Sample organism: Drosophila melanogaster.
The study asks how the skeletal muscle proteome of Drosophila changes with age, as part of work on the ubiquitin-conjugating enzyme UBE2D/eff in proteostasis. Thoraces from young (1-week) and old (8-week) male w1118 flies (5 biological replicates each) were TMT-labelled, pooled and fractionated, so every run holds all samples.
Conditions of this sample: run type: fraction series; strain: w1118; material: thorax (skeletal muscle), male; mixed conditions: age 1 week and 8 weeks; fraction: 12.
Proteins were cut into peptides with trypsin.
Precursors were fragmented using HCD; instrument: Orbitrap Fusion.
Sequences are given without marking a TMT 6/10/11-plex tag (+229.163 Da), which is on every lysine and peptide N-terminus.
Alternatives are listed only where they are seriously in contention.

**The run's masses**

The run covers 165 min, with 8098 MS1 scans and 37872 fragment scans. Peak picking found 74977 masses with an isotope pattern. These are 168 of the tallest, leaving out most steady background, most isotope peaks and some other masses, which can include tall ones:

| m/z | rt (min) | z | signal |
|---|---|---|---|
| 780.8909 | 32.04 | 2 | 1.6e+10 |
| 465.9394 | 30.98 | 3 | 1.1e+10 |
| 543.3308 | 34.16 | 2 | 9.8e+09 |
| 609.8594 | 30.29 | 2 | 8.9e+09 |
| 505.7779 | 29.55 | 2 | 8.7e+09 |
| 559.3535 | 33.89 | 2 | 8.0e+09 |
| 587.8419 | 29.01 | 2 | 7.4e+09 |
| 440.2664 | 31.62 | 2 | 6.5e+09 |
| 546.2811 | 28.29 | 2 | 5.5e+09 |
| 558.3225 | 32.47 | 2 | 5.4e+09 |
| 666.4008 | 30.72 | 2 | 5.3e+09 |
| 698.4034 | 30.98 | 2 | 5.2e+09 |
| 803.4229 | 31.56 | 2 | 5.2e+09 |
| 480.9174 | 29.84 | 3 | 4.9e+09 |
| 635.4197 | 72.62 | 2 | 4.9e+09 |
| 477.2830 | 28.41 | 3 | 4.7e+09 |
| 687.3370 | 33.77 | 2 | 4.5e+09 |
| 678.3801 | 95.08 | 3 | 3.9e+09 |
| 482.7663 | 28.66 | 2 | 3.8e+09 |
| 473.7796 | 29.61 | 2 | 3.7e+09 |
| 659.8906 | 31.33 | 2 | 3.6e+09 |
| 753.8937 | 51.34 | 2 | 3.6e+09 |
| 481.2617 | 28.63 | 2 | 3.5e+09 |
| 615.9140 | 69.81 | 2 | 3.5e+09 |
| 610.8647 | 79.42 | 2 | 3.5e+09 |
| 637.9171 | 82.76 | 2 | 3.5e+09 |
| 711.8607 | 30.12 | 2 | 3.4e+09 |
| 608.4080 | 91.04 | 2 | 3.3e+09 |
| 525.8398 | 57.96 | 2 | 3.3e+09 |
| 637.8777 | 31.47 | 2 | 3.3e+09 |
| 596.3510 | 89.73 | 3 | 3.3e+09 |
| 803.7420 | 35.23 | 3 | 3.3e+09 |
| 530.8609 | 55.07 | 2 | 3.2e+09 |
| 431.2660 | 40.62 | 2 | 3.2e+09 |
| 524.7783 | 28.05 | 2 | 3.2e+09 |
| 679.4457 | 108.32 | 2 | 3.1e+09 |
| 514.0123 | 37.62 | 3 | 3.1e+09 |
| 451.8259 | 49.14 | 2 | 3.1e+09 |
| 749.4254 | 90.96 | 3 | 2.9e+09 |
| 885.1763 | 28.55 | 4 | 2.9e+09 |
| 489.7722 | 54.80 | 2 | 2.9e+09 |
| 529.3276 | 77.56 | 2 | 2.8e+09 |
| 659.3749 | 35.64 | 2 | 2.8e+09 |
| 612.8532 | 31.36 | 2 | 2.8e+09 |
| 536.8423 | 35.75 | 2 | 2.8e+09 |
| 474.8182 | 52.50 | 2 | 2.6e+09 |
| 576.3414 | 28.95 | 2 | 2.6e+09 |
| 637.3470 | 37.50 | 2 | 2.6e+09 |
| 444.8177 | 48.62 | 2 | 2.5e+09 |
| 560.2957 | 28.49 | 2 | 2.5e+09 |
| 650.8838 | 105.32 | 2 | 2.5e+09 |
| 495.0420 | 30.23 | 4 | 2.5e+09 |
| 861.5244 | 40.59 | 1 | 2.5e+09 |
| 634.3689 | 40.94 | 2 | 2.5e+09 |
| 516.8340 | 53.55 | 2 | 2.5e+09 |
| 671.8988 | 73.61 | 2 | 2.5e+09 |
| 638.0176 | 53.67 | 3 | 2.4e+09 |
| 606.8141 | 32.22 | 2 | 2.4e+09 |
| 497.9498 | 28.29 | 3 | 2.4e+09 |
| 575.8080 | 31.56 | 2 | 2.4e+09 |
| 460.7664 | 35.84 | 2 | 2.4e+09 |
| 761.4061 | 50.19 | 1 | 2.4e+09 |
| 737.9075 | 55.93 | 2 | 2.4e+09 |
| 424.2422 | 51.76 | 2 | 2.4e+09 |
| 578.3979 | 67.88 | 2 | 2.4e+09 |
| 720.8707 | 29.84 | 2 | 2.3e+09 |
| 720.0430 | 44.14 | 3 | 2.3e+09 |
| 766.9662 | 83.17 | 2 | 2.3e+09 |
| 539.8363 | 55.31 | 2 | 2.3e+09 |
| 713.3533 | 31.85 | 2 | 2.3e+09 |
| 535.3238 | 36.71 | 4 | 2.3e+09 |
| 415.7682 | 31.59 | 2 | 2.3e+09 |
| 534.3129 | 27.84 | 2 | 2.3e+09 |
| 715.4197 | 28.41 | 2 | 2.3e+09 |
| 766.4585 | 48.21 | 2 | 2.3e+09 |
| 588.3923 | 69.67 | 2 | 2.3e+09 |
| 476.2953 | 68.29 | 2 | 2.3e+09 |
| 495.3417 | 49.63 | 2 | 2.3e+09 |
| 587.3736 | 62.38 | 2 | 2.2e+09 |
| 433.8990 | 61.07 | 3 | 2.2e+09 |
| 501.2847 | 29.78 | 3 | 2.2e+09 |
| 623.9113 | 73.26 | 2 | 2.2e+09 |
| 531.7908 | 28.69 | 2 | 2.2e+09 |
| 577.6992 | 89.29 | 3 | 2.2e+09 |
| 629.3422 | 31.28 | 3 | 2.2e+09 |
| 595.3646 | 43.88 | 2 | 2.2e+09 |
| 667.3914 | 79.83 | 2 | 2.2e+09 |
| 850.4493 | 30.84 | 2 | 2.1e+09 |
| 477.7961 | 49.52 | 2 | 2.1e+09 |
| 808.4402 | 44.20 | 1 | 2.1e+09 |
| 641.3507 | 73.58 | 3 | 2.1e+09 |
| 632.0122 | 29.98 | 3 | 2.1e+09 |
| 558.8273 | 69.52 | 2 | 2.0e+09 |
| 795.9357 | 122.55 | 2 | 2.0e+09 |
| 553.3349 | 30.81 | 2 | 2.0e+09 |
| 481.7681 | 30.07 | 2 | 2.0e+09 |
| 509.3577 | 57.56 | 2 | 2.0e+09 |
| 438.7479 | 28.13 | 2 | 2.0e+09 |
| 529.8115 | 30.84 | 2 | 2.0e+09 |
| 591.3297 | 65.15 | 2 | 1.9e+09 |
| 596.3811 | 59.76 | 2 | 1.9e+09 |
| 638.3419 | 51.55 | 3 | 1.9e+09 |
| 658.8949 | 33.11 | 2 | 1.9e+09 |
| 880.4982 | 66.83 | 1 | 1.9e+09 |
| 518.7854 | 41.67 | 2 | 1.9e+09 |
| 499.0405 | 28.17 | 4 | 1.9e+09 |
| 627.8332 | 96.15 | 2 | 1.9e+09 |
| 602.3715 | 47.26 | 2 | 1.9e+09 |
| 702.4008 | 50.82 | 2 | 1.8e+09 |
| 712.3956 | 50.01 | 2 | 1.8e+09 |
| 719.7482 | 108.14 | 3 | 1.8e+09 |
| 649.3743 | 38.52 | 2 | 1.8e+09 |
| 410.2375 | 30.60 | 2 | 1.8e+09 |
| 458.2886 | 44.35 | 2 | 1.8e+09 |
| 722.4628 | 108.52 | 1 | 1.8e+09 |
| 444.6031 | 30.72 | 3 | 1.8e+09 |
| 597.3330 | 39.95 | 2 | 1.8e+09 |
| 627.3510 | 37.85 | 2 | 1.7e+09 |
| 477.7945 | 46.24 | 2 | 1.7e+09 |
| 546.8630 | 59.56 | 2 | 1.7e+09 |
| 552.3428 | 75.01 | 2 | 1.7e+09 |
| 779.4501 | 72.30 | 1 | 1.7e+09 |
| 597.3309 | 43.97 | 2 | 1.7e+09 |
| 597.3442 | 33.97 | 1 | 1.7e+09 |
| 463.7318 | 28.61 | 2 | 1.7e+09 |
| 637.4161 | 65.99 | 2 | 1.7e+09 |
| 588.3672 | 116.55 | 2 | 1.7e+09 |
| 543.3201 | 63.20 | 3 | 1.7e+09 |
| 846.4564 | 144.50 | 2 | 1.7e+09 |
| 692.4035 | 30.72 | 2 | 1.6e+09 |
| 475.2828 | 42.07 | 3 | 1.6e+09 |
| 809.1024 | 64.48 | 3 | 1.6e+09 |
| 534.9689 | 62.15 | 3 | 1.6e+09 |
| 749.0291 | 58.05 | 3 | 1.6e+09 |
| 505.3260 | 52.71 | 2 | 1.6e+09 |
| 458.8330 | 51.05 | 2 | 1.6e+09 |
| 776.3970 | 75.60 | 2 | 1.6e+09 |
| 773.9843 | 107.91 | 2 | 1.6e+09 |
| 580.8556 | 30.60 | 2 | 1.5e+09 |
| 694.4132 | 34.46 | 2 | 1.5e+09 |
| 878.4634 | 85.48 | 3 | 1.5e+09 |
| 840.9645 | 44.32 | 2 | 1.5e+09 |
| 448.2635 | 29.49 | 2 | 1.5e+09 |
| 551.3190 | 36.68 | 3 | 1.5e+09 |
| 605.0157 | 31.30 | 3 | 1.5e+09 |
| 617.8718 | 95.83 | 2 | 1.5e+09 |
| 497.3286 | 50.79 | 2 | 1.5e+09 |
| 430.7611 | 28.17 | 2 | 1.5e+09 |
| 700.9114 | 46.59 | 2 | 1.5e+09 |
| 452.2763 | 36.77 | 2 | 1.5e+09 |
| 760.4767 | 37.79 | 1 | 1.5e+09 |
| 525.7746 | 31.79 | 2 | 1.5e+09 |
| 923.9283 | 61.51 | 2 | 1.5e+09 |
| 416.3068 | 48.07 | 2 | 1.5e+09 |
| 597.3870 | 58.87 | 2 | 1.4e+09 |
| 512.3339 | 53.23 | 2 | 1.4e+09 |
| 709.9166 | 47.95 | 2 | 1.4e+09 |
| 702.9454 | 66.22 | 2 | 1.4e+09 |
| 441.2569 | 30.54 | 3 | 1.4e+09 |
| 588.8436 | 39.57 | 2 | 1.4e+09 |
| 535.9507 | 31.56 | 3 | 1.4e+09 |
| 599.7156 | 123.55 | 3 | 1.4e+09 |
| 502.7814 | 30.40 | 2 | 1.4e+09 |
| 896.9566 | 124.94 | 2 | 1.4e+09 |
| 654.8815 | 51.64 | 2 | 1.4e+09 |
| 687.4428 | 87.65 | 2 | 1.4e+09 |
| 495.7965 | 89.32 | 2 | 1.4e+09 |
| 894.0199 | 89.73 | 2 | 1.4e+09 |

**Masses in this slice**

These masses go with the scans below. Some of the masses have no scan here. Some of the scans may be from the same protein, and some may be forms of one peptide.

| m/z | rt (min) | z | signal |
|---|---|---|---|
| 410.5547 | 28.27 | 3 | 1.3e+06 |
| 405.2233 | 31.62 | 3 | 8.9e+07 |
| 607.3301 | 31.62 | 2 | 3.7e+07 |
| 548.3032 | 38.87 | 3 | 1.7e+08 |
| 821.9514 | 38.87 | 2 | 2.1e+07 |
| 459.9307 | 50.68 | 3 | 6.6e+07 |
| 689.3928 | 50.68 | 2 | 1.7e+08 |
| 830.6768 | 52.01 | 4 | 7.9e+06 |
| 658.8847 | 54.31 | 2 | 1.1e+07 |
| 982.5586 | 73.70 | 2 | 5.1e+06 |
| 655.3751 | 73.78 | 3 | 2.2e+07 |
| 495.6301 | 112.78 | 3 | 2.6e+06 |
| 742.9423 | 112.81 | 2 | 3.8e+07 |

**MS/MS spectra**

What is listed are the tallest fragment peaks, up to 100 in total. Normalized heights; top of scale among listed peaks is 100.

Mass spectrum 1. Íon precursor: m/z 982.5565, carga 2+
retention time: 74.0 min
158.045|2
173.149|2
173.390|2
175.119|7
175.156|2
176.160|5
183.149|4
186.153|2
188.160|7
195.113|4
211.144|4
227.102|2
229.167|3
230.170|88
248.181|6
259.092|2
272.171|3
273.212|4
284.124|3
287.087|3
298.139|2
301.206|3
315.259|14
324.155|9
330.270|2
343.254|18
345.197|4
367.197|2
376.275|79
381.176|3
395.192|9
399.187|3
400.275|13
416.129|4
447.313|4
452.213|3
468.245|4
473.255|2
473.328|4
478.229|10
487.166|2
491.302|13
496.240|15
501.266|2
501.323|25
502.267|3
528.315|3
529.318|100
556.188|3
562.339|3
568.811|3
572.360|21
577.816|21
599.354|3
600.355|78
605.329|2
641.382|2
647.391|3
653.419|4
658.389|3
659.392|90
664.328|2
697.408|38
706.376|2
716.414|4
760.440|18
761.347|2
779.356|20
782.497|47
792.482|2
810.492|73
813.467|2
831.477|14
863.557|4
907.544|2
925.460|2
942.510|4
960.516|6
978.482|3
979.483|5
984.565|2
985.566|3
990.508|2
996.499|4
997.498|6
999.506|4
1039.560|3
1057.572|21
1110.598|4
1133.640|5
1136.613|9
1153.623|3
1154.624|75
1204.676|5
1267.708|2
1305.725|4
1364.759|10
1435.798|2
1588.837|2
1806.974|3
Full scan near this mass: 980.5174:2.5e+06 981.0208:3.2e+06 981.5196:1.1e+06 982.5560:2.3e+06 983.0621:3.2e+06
Peptide matches:
#1 LGEAPLPPEATPADK (0.99)
Source protein: GH14561p (Vps24, Q9VN02)
Peaks accounted for:
mz,ion
183.149,internal PL-CO
195.113,internal PP
211.144,internal PL
227.102,internal PE
230.170,cleaved tag
284.124,internal PAD
298.139,internal EAP
315.259,a1
324.155,internal PPE
343.254,b1
376.275,y1
395.192,internal PPEA
399.187,internal PEAT
400.275,b2
491.302,y2
496.240,internal PPEAT
501.323,a3
529.318,b3
562.339,y3
568.811,y9-H2O^2
572.360,a4
577.816,y9^2
600.355,b4
605.329,internal PLPPEA
641.382,y4-H2O
659.392,y4
697.408,b5
760.440,y5
782.497,a6
792.482,b6-H2O
810.492,b6
813.467,y6-H2O
831.477,y6
907.544,b7
942.510,y7-H2O
960.516,y7
1039.560,y8-H2O
1057.572,y8
1133.640,b9
1136.613,y9-H2O
1154.624,y9
1204.676,b10
1267.708,y10
1305.725,b11
1364.759,y11
1435.798,y12
1588.837,b14

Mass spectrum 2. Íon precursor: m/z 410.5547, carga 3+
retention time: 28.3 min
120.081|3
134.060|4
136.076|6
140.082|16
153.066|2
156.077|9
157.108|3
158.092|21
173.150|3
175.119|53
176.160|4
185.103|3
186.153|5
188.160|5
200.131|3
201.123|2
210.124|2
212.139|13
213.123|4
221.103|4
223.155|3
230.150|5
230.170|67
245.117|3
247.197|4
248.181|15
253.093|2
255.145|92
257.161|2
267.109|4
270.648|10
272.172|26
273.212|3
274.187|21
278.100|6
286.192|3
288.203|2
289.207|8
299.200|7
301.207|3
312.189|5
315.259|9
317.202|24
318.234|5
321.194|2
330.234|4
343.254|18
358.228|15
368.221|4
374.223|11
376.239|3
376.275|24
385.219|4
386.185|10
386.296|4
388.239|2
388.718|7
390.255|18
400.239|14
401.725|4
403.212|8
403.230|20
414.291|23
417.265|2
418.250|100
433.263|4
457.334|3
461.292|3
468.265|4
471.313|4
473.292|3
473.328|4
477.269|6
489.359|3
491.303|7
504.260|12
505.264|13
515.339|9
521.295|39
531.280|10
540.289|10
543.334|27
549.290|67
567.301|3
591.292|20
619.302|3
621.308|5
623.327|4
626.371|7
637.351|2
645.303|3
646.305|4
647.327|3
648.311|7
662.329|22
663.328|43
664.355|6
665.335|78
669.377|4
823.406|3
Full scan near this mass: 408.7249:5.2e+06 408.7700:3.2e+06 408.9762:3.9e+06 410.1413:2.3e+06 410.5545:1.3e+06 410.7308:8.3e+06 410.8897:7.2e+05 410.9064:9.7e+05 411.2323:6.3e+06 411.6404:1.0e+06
Peptide matches:
#1 IAEM[Oxidation]HEVR (0.99)
Source protein: Elongation factor G, mitochondrial (mEFG1, Q9VM33)
Peaks accounted for:
mz,ion
157.108,y1-H2O
158.092,y1-NH3
175.119,y1
230.170,cleaved tag
257.161,y2-NH3
270.648,y4^2
274.187,y2
315.259,a1
343.254,b1
385.219,y3-H2O
386.296,a2
403.230,y3
414.291,b2
515.339,a3
540.289,y4
543.334,b3
623.327,y5-CH4SO
626.371,b4-CH4SO
823.406,y7-CH4SO

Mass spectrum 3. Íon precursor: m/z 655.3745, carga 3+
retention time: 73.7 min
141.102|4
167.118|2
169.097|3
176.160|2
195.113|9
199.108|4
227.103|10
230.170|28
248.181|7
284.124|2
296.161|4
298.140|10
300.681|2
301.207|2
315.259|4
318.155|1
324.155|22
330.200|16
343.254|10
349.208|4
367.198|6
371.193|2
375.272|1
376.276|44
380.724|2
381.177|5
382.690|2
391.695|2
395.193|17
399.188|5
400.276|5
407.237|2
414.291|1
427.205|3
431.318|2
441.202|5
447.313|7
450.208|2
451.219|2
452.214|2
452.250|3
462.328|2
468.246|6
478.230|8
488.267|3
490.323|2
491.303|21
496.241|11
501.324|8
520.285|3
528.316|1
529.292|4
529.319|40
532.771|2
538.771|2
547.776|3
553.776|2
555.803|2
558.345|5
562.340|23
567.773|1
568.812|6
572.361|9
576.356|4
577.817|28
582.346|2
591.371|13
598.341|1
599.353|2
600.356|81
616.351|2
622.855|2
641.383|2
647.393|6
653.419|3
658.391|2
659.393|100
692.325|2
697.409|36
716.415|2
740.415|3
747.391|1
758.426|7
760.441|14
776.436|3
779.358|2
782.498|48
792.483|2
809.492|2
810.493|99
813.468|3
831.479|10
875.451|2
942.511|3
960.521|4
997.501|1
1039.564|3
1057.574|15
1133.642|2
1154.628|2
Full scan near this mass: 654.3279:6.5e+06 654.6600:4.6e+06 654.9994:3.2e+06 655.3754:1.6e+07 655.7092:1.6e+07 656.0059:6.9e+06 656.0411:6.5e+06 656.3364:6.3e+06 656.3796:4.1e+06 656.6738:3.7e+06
Same neutral mass as scan 1, at another charge and at about the same time. Shared peaks include that scan's y3, y4, y5, y6, y7, y8, y9 and y9^2.
Peptide matches:
#1 LGEAPLPPEATPADK (0.99)
Source protein: GH14561p (Vps24, Q9VN02)
Peaks accounted for:
mz,ion
141.102,internal AP-CO
167.118,internal PP-CO
169.097,internal AP
195.113,internal PP
199.108,internal TP
227.103,internal PE
230.170,cleaved tag
284.124,internal PAD
298.140,internal EAP
315.259,a1
324.155,internal PPE
330.200,y4^2
343.254,b1
376.276,y1
380.724,y5^2
395.193,internal PPEA
399.188,internal PEAT
400.276,b2
407.237,y6-H2O^2
491.303,y2
496.241,internal PPEAT
501.324,a3
520.285,y8-H2O^2
529.292,y8^2
529.319,b3
562.340,y3
568.812,y9-H2O^2
572.361,a4
577.817,y9^2
582.346,b4-H2O
600.356,b4
641.383,y4-H2O
659.393,y4
697.409,b5
760.441,y5
782.498,a6
792.483,b6-H2O
810.493,b6
813.468,y6-H2O
831.479,y6
942.511,y7-H2O
960.521,y7
1039.564,y8-H2O
1057.574,y8
1133.642,b9
1154.628,y9

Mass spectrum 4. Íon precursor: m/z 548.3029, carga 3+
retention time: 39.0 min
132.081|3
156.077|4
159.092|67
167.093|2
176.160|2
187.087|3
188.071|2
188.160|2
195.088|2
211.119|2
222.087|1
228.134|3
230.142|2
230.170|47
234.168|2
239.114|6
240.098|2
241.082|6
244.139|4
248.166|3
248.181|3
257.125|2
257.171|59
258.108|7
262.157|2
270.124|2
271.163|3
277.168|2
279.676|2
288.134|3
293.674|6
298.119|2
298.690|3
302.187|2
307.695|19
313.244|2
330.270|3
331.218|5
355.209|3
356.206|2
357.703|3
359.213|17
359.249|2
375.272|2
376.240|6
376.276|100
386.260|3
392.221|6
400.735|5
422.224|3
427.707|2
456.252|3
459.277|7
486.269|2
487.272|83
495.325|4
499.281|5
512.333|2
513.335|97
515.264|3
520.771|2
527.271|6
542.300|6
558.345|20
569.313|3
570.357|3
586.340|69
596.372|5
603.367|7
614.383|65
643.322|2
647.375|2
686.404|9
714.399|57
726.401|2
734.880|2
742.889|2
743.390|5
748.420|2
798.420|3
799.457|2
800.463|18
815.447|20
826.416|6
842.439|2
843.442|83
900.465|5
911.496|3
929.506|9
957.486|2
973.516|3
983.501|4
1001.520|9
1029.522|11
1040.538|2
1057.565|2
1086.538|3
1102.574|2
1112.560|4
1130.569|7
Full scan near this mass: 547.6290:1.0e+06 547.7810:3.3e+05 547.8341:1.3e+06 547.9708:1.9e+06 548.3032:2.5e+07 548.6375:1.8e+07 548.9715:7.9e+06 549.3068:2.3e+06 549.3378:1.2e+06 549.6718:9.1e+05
Peptide matches:
#1 EQVQEWTHK (0.99)
Source protein: GH14561p (Vps24, Q9VN02)
Peaks accounted for:
mz,ion
159.092,immonium W
211.119,internal TH-CO
228.134,internal QV
230.170,cleaved tag
239.114,internal TH
240.098,internal QE-H2O
257.171,y2^2
258.108,internal QE
270.124,internal WT-H2O
288.134,internal WT
298.690,y3-H2O^2
307.695,y3^2
331.218,a1
359.213,b1
359.249,y1-NH3
376.276,y1
392.221,y4-NH3^2
400.735,y4^2
456.252,y5-H2O^2
459.277,a2
487.272,b2
495.325,y2-H2O
513.335,y2
520.771,y6-NH3^2
542.300,precursor-H2O^3
558.345,a3
569.313,b3-NH3
586.340,b3
596.372,y3-H2O
614.383,y3
686.404,a4
714.399,b4
800.463,y4
815.447,a5
826.416,b5-NH3
843.442,b5
911.496,y5-H2O
929.506,y5
1001.520,a6
1029.522,b6
1040.538,y6-NH3
1057.565,y6
1102.574,a7
1112.560,b7-H2O
1130.569,b7

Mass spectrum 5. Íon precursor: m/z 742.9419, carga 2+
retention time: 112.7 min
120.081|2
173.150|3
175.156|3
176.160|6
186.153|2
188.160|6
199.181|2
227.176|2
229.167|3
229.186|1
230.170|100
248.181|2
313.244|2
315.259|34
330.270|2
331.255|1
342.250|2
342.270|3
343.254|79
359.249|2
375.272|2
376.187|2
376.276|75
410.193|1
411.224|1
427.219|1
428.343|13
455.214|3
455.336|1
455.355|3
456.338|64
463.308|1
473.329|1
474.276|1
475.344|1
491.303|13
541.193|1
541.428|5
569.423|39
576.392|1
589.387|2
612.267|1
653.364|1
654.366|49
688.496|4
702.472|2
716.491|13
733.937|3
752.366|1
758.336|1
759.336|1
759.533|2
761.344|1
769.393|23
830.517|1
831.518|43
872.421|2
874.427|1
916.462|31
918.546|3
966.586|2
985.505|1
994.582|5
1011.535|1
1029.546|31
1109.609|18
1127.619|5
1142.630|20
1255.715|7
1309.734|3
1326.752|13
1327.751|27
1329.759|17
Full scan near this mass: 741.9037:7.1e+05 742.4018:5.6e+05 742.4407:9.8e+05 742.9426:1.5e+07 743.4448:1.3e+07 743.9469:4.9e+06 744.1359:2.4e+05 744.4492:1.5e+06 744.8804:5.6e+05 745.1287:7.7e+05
Peptide matches:
#1 LILFDYDK (0.99)
Source protein: Ubiquitin-like modifier-activating enzyme 5 (Uba5, Q9VYY3)
Peaks accounted for:
mz,ion
120.081,immonium F
199.181,internal IL-CO
227.176,internal IL
230.170,cleaved tag
315.259,a1
343.254,b1
359.249,y1-NH3
376.187,internal LFD
376.276,y1
428.343,a2
456.338,b2
474.276,y2-NH3
491.303,y2
541.193,internal FDYD
541.428,a3
569.423,b3
654.366,y3
688.496,a4
716.491,b4
733.937,precursor-H2O^2
752.366,y4-NH3
769.393,y4
831.518,b5
916.462,y5
966.586,a6
994.582,b6
1011.535,y6-H2O
1029.546,y6
1109.609,b7
1142.630,y7

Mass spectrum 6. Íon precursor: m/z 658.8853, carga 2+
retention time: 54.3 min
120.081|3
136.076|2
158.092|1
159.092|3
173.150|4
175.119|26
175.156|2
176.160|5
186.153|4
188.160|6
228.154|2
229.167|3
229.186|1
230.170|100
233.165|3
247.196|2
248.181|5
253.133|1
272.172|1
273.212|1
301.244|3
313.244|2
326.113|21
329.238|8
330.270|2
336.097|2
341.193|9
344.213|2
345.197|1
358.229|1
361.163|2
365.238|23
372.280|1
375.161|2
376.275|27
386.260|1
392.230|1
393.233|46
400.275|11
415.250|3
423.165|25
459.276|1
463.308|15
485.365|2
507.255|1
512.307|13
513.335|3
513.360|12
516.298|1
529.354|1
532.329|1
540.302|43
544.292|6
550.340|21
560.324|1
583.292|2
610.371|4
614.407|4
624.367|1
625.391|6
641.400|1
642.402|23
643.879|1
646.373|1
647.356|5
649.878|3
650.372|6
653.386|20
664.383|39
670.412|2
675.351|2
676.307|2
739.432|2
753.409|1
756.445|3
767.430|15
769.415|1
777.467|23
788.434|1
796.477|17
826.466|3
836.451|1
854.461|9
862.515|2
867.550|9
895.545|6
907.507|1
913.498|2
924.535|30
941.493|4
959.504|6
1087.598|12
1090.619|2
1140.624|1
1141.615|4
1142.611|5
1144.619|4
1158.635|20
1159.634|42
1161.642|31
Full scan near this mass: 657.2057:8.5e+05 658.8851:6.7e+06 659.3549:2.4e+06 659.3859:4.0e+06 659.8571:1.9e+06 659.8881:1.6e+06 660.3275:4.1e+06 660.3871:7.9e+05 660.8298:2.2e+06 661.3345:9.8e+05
Peptide matches: unidentified

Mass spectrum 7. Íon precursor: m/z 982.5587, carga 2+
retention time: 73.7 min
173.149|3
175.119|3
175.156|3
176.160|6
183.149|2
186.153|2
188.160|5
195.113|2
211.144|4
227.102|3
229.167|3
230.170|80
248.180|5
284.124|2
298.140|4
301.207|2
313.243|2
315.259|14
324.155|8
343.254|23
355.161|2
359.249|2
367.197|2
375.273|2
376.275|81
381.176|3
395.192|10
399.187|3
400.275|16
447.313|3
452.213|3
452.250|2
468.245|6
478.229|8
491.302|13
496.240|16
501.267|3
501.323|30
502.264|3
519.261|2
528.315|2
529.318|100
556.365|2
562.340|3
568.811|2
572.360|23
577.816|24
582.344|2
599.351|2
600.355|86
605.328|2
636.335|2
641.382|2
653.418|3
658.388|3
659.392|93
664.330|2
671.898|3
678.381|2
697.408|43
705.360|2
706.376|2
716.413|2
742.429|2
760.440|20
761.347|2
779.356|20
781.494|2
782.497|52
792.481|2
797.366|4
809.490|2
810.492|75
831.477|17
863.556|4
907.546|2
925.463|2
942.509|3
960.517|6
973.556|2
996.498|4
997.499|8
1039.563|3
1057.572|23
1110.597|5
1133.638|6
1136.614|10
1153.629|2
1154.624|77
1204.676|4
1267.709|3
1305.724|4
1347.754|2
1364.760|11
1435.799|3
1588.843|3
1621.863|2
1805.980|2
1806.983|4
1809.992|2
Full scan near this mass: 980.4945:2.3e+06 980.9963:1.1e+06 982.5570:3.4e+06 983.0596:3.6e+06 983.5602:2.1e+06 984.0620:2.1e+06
The same neutral mass as scan 3, in a different charge state and at about the same time. The peaks in common include that scan's y3, y4, y5, y6, y7, y8, y9 and y9^2.
Peptide matches:
#1 LGEAPLPPEATPADK (0.99)
Source protein: GH14561p (Vps24, Q9VN02)
Peaks accounted for:
mz,ion
183.149,internal PL-CO
195.113,internal PP
211.144,internal PL
227.102,internal PE
230.170,cleaved tag
284.124,internal PAD
298.140,internal EAP
315.259,a1
324.155,internal PPE
343.254,b1
355.161,internal GEAP
359.249,y1-NH3
376.275,y1
395.192,internal PPEA
399.187,internal PEAT
400.275,b2
491.302,y2
496.240,internal PPEAT
501.323,a3
529.318,b3
562.340,y3
568.811,y9-H2O^2
572.360,a4
577.816,y9^2
582.344,b4-H2O
600.355,b4
605.328,internal PLPPEA
641.382,y4-H2O
659.392,y4
697.408,b5
742.429,y5-H2O
760.440,y5
782.497,a6
792.481,b6-H2O
810.492,b6
831.477,y6
907.546,b7
942.509,y7-H2O
960.517,y7
973.556,precursor-H2O^2
1039.563,y8-H2O
1057.572,y8
1133.638,b9
1136.614,y9-H2O
1154.624,y9
1204.676,b10
1267.709,y10
1305.724,b11
1364.760,y11
1435.799,y12
1588.843,b14
1621.863,y14

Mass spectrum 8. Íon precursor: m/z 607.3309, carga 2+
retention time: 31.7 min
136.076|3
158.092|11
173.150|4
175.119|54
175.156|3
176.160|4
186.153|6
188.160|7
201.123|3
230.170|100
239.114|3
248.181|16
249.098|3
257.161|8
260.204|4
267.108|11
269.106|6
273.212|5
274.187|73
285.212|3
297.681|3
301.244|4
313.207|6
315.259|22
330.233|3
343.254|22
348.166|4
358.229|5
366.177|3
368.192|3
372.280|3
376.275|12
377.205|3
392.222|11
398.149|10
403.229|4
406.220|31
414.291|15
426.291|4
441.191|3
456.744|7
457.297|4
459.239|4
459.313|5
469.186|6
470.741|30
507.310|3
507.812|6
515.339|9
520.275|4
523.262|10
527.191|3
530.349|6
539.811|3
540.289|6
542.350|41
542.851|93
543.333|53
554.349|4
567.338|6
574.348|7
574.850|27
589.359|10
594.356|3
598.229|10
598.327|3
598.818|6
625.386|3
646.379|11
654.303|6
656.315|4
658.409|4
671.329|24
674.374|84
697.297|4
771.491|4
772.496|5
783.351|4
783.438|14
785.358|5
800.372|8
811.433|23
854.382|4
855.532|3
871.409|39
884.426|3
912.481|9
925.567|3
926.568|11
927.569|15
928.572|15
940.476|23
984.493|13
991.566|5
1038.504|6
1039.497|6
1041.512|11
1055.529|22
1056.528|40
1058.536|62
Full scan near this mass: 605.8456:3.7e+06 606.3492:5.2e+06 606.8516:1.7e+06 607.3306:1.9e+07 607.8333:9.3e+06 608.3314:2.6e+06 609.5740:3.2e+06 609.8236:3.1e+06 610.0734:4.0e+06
Compared with scan 2, this peptide measures about 16.00 Da lighter. Recurring here: that scan's b1, b2, b3, y1, y2, y3 and y4.
Peptide matches:
#1 IAEMHEVR (0.99)
Source protein: Elongation factor G, mitochondrial (mEFG1, Q9VM33)
Peaks accounted for:
mz,ion
158.092,y1-NH3
175.119,y1
230.170,cleaved tag
239.114,internal HE-CO
249.098,internal HE-H2O
257.161,y2-NH3
267.108,internal HE
269.106,internal MH
274.187,y2
315.259,a1
343.254,b1
348.166,internal HEV-H2O
366.177,internal HEV
398.149,internal EMH
403.229,y3
406.220,b5^2
414.291,b2
469.186,internal AEMH
470.741,b6^2
515.339,a3
520.275,b7^2
523.262,y4-NH3
527.191,internal EMHE
540.289,y4
543.333,b3
598.327,precursor-H2O^2
598.818,precursor-NH3^2
646.379,a4
654.303,y5-NH3
671.329,y5
674.374,b4
783.351,y6-NH3
783.438,a5
800.372,y6
811.433,b5
854.382,y7-NH3
871.409,y7
912.481,a6
940.476,b6

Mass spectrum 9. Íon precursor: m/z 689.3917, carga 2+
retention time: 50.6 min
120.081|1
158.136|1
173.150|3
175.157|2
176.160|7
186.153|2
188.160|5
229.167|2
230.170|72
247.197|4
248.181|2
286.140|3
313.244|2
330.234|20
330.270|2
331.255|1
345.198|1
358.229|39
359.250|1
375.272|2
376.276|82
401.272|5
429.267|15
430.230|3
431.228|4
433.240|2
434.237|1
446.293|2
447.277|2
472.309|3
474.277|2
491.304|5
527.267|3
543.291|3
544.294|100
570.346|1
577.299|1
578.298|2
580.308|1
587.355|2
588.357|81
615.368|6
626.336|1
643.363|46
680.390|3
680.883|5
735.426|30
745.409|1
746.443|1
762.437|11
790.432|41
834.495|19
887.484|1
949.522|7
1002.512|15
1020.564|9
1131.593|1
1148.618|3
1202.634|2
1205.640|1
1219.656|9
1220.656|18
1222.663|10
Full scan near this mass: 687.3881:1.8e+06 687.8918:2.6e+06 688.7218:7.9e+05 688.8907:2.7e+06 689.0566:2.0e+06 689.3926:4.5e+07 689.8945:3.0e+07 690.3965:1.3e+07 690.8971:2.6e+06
Peptide matches:
#1 QADVFPDK (0.99)
Source protein: Probable methylcrotonoyl-CoA carboxylase beta chain, mitochondrial (Mccc2, Q9V9A7)
Peaks accounted for:
mz,ion
120.081,immonium F
230.170,cleaved tag
286.140,internal ADV
330.234,a1
358.229,b1
359.250,y1-NH3
376.276,y1
401.272,a2
429.267,b2
474.277,y2-NH3
491.304,y2
527.267,b3-NH3
544.294,b3
570.346,y3-H2O
588.357,y3
615.368,a4
626.336,b4-NH3
643.363,b4
680.390,precursor-H2O^2
680.883,precursor-NH3^2
735.426,y4
762.437,a5
790.432,b5
834.495,y5
887.484,b6
949.522,y6
1002.512,b7
1020.564,y7

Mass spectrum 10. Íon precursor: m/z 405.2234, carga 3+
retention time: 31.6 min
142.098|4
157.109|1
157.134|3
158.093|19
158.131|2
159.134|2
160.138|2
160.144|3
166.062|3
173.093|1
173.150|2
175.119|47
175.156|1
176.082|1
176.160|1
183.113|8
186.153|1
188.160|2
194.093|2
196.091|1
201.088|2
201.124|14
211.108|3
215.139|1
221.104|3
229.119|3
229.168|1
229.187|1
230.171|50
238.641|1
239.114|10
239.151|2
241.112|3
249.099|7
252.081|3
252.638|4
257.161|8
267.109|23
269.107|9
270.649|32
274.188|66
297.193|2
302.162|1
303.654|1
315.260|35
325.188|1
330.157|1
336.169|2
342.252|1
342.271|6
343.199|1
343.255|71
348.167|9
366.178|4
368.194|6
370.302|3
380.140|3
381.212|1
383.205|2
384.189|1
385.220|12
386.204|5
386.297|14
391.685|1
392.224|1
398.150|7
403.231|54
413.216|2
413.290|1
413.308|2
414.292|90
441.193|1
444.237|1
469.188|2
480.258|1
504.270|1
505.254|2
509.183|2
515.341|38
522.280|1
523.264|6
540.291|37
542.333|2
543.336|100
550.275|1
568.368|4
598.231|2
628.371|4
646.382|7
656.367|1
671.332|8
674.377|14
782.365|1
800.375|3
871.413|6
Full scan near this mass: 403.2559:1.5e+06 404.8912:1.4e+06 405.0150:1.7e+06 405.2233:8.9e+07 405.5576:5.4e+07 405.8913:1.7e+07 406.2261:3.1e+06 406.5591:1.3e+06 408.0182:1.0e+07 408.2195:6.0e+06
The same neutral mass as scan 8, at another charge and at about the same time. The peaks in common include that scan's b4, y1, y2, y3, y4, y5, y6 and y7.
Peptide matches:
#1 IAEMHEVR (0.99)
Source protein: Elongation factor G, mitochondrial (mEFG1, Q9VM33)
Peaks accounted for:
mz,ion
157.109,y1-H2O
158.093,y1-NH3
173.093,internal AE-CO
175.119,y1
201.088,internal AE
201.124,internal EV-CO
211.108,internal EV-H2O
229.119,internal EV
230.171,cleaved tag
239.114,internal HE-CO
241.112,internal MH-CO
249.099,internal HE-H2O
257.161,y2-NH3
267.109,internal HE
269.107,internal MH
270.649,y4^2
274.188,y2
315.260,a1
336.169,y5^2
343.255,b1
348.167,internal HEV-H2O
366.178,internal HEV
380.140,internal EMH-H2O
385.220,y3-H2O
386.204,y3-NH3
386.297,a2
391.685,y6-H2O^2
398.150,internal EMH
403.231,y3
414.292,b2
469.188,internal AEMH
515.341,a3
522.280,y4-H2O
523.264,y4-NH3
540.291,y4
543.336,b3
646.382,a4
656.367,b4-H2O
671.332,y5
674.377,b4
782.365,y6-H2O
800.375,y6
871.413,y7

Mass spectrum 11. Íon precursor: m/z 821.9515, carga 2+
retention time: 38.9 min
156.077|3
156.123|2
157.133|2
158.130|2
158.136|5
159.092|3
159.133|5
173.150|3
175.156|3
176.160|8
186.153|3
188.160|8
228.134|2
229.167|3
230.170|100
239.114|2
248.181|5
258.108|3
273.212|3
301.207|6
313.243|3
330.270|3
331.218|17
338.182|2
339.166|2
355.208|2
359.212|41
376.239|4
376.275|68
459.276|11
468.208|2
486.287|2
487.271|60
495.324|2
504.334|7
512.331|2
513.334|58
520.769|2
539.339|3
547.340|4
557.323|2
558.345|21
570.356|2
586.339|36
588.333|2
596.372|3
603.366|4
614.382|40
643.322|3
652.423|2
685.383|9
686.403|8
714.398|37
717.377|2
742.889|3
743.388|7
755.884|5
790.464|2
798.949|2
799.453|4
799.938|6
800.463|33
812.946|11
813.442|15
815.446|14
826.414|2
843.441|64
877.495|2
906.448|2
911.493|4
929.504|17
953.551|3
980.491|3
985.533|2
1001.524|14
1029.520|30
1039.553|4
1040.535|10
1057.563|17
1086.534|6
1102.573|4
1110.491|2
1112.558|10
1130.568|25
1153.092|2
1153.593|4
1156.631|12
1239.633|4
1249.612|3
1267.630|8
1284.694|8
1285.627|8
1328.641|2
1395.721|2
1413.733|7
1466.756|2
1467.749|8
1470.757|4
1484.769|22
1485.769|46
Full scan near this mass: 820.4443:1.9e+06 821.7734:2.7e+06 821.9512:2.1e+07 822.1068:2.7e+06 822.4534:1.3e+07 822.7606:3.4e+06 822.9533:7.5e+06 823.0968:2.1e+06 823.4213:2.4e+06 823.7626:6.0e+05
Same neutral mass as scan 4, at another charge and at about the same time. Shared peaks include that scan's b6, b7, y1, y2, y3, y4, y5 and y6.
Peptide matches:
#1 EQVQEWTHK (0.99)
Source protein: GH14561p (Vps24, Q9VN02)
Peaks accounted for:
mz,ion
159.092,immonium W
228.134,internal QV
230.170,cleaved tag
239.114,internal TH
258.108,internal QE
331.218,a1
359.212,b1
376.275,y1
459.276,a2
487.271,b2
495.324,y2-H2O
513.334,y2
520.769,y6-NH3^2
558.345,a3
586.339,b3
596.372,y3-H2O
614.382,y3
686.403,a4
714.398,b4
800.463,y4
812.946,precursor-H2O^2
813.442,precursor-NH3^2
815.446,a5
826.414,b5-NH3
843.441,b5
911.493,y5-H2O
929.504,y5
1001.524,a6
1029.520,b6
1039.553,y6-H2O
1040.535,y6-NH3
1057.563,y6
1102.573,a7
1112.558,b7-H2O
1130.568,b7
1156.631,y7
1239.633,a8
1249.612,b8-H2O
1267.630,b8
1284.694,y8

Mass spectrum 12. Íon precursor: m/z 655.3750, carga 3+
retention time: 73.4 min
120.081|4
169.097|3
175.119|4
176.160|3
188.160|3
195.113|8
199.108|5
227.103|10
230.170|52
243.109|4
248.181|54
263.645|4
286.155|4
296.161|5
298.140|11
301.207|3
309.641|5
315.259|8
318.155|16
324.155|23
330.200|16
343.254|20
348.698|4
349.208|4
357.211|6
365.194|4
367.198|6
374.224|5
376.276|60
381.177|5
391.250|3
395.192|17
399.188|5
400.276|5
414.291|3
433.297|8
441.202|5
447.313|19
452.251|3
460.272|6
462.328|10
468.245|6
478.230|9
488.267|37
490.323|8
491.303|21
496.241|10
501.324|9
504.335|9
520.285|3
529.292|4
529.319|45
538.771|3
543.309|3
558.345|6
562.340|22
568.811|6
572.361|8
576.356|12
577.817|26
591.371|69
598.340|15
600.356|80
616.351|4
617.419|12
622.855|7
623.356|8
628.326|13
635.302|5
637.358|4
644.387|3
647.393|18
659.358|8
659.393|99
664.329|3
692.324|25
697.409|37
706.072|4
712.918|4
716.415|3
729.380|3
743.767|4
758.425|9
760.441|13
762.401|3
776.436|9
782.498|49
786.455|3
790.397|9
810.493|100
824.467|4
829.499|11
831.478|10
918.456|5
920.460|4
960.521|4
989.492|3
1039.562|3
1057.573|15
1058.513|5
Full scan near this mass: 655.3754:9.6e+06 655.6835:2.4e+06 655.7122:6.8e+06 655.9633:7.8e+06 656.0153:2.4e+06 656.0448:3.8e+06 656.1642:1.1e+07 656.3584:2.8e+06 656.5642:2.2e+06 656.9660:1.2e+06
Same neutral mass as scan 7, in a different charge state and at about the same time. Shared peaks include scan 7's y2, y3, y4, y5, y6, y7, y8 and y9^2.
Peptide matches:
#1 LGEAPLPPEATPADK (0.99)
Source protein: GH14561p (Vps24, Q9VN02)
Peaks accounted for:
mz,ion
169.097,internal AP
195.113,internal PP
199.108,internal TP
227.103,internal PE
230.170,cleaved tag
298.140,internal EAP
315.259,a1
324.155,internal PPE
330.200,y4^2
343.254,b1
376.276,y1
395.192,internal PPEA
399.188,internal PEAT
400.276,b2
491.303,y2
496.241,internal PPEAT
501.324,a3
520.285,y8-H2O^2
529.292,y8^2
529.319,b3
562.340,y3
568.811,y9-H2O^2
572.361,a4
577.817,y9^2
600.356,b4
659.393,y4
697.409,b5
760.441,y5
782.498,a6
810.493,b6
831.478,y6
960.521,y7
1039.562,y8-H2O
1057.573,y8

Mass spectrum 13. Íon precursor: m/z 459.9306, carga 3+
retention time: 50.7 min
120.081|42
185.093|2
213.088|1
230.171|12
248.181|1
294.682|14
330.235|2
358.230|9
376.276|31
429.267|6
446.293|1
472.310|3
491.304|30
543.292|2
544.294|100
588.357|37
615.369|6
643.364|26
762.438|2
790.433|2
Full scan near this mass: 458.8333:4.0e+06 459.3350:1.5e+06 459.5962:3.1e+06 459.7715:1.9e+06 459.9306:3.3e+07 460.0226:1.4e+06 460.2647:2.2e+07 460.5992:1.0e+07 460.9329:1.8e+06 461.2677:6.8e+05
The same neutral mass as scan 9, in a different charge state and at about the same time. Recurring here: that scan's b1, b2, b3, b4, b5, y1, y2 and y3.
Peptide matches:
#1 QADVFPDK (0.99)
Source protein: Probable methylcrotonoyl-CoA carboxylase beta chain, mitochondrial (Mccc2, Q9V9A7)
Peaks accounted for:
mz,ion
120.081,immonium F
185.093,internal PD-CO
213.088,internal PD
230.171,cleaved tag
294.682,y3^2
330.235,a1
358.230,b1
376.276,y1
429.267,b2
491.304,y2
544.294,b3
588.357,y3
615.369,a4
643.364,b4
762.438,a5
790.433,b5

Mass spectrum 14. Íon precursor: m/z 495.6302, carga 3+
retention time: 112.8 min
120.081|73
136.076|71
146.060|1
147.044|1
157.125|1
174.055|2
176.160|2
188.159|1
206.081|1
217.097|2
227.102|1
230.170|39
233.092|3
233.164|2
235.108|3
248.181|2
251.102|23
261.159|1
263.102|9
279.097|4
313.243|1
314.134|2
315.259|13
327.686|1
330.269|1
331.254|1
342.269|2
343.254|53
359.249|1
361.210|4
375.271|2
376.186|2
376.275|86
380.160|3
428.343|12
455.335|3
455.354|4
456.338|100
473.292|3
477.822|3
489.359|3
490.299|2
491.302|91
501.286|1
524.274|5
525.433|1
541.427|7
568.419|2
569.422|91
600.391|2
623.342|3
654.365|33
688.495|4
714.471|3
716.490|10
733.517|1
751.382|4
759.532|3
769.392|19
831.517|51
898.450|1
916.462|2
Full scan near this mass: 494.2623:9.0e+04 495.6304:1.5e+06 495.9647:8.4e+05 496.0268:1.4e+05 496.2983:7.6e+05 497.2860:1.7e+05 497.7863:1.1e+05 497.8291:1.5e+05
The same neutral mass as scan 5, at another charge and at about the same time. The peaks in common include that scan's b3, b4, b5, y1, y2, y3, y4 and y5.
Peptide matches:
#1 LILFDYDK (0.99)
Source protein: Ubiquitin-like modifier-activating enzyme 5 (Uba5, Q9VYY3)
Peaks accounted for:
mz,ion
120.081,immonium F
136.076,immonium Y
230.170,cleaved tag
233.164,internal LF-CO
235.108,internal FD-CO
251.102,internal DY-CO
261.159,internal LF
263.102,internal FD
279.097,internal DY
315.259,a1
327.686,y3^2
343.254,b1
359.249,y1-NH3
376.186,internal LFD
376.275,y1
428.343,a2
456.338,b2
473.292,y2-H2O
491.302,y2
541.427,a3
569.422,b3
654.365,y3
688.495,a4
716.490,b4
751.382,y4-H2O
769.392,y4
831.517,b5
898.450,y5-H2O
916.462,y5

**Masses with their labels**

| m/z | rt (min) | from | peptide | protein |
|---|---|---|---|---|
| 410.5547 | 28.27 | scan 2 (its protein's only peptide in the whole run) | IAEM[Oxidation]HEVR | mEFG1 (rests on one peptide) |
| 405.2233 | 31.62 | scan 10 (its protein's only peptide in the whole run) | IAEMHEVR | mEFG1 (rests on one peptide) |
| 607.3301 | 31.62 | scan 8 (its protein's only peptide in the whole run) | IAEMHEVR | mEFG1 (rests on one peptide) |
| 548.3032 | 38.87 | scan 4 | EQVQEWTHK | Vps24 |
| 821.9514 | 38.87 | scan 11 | EQVQEWTHK | Vps24 |
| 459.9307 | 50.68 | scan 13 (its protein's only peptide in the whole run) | QADVFPDK | Mccc2 (rests on one peptide) |
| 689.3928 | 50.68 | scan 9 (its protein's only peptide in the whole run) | QADVFPDK | Mccc2 (rests on one peptide) |
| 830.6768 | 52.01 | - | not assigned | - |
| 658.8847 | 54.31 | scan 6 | not assigned | - |
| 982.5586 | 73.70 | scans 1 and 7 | LGEAPLPPEATPADK | Vps24 |
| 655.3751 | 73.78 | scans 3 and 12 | LGEAPLPPEATPADK | Vps24 |
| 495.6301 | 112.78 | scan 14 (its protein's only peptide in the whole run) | LILFDYDK | Uba5 (rests on one peptide) |
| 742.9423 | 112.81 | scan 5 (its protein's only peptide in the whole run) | LILFDYDK | Uba5 (rests on one peptide) |

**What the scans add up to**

- Scans 1, 3, 4, 7, 11 and 12: 2 peptides of GH14561p (Vps24, Q9VN02). These scans cover residues 14-22 and 177-191 of its 223 residues.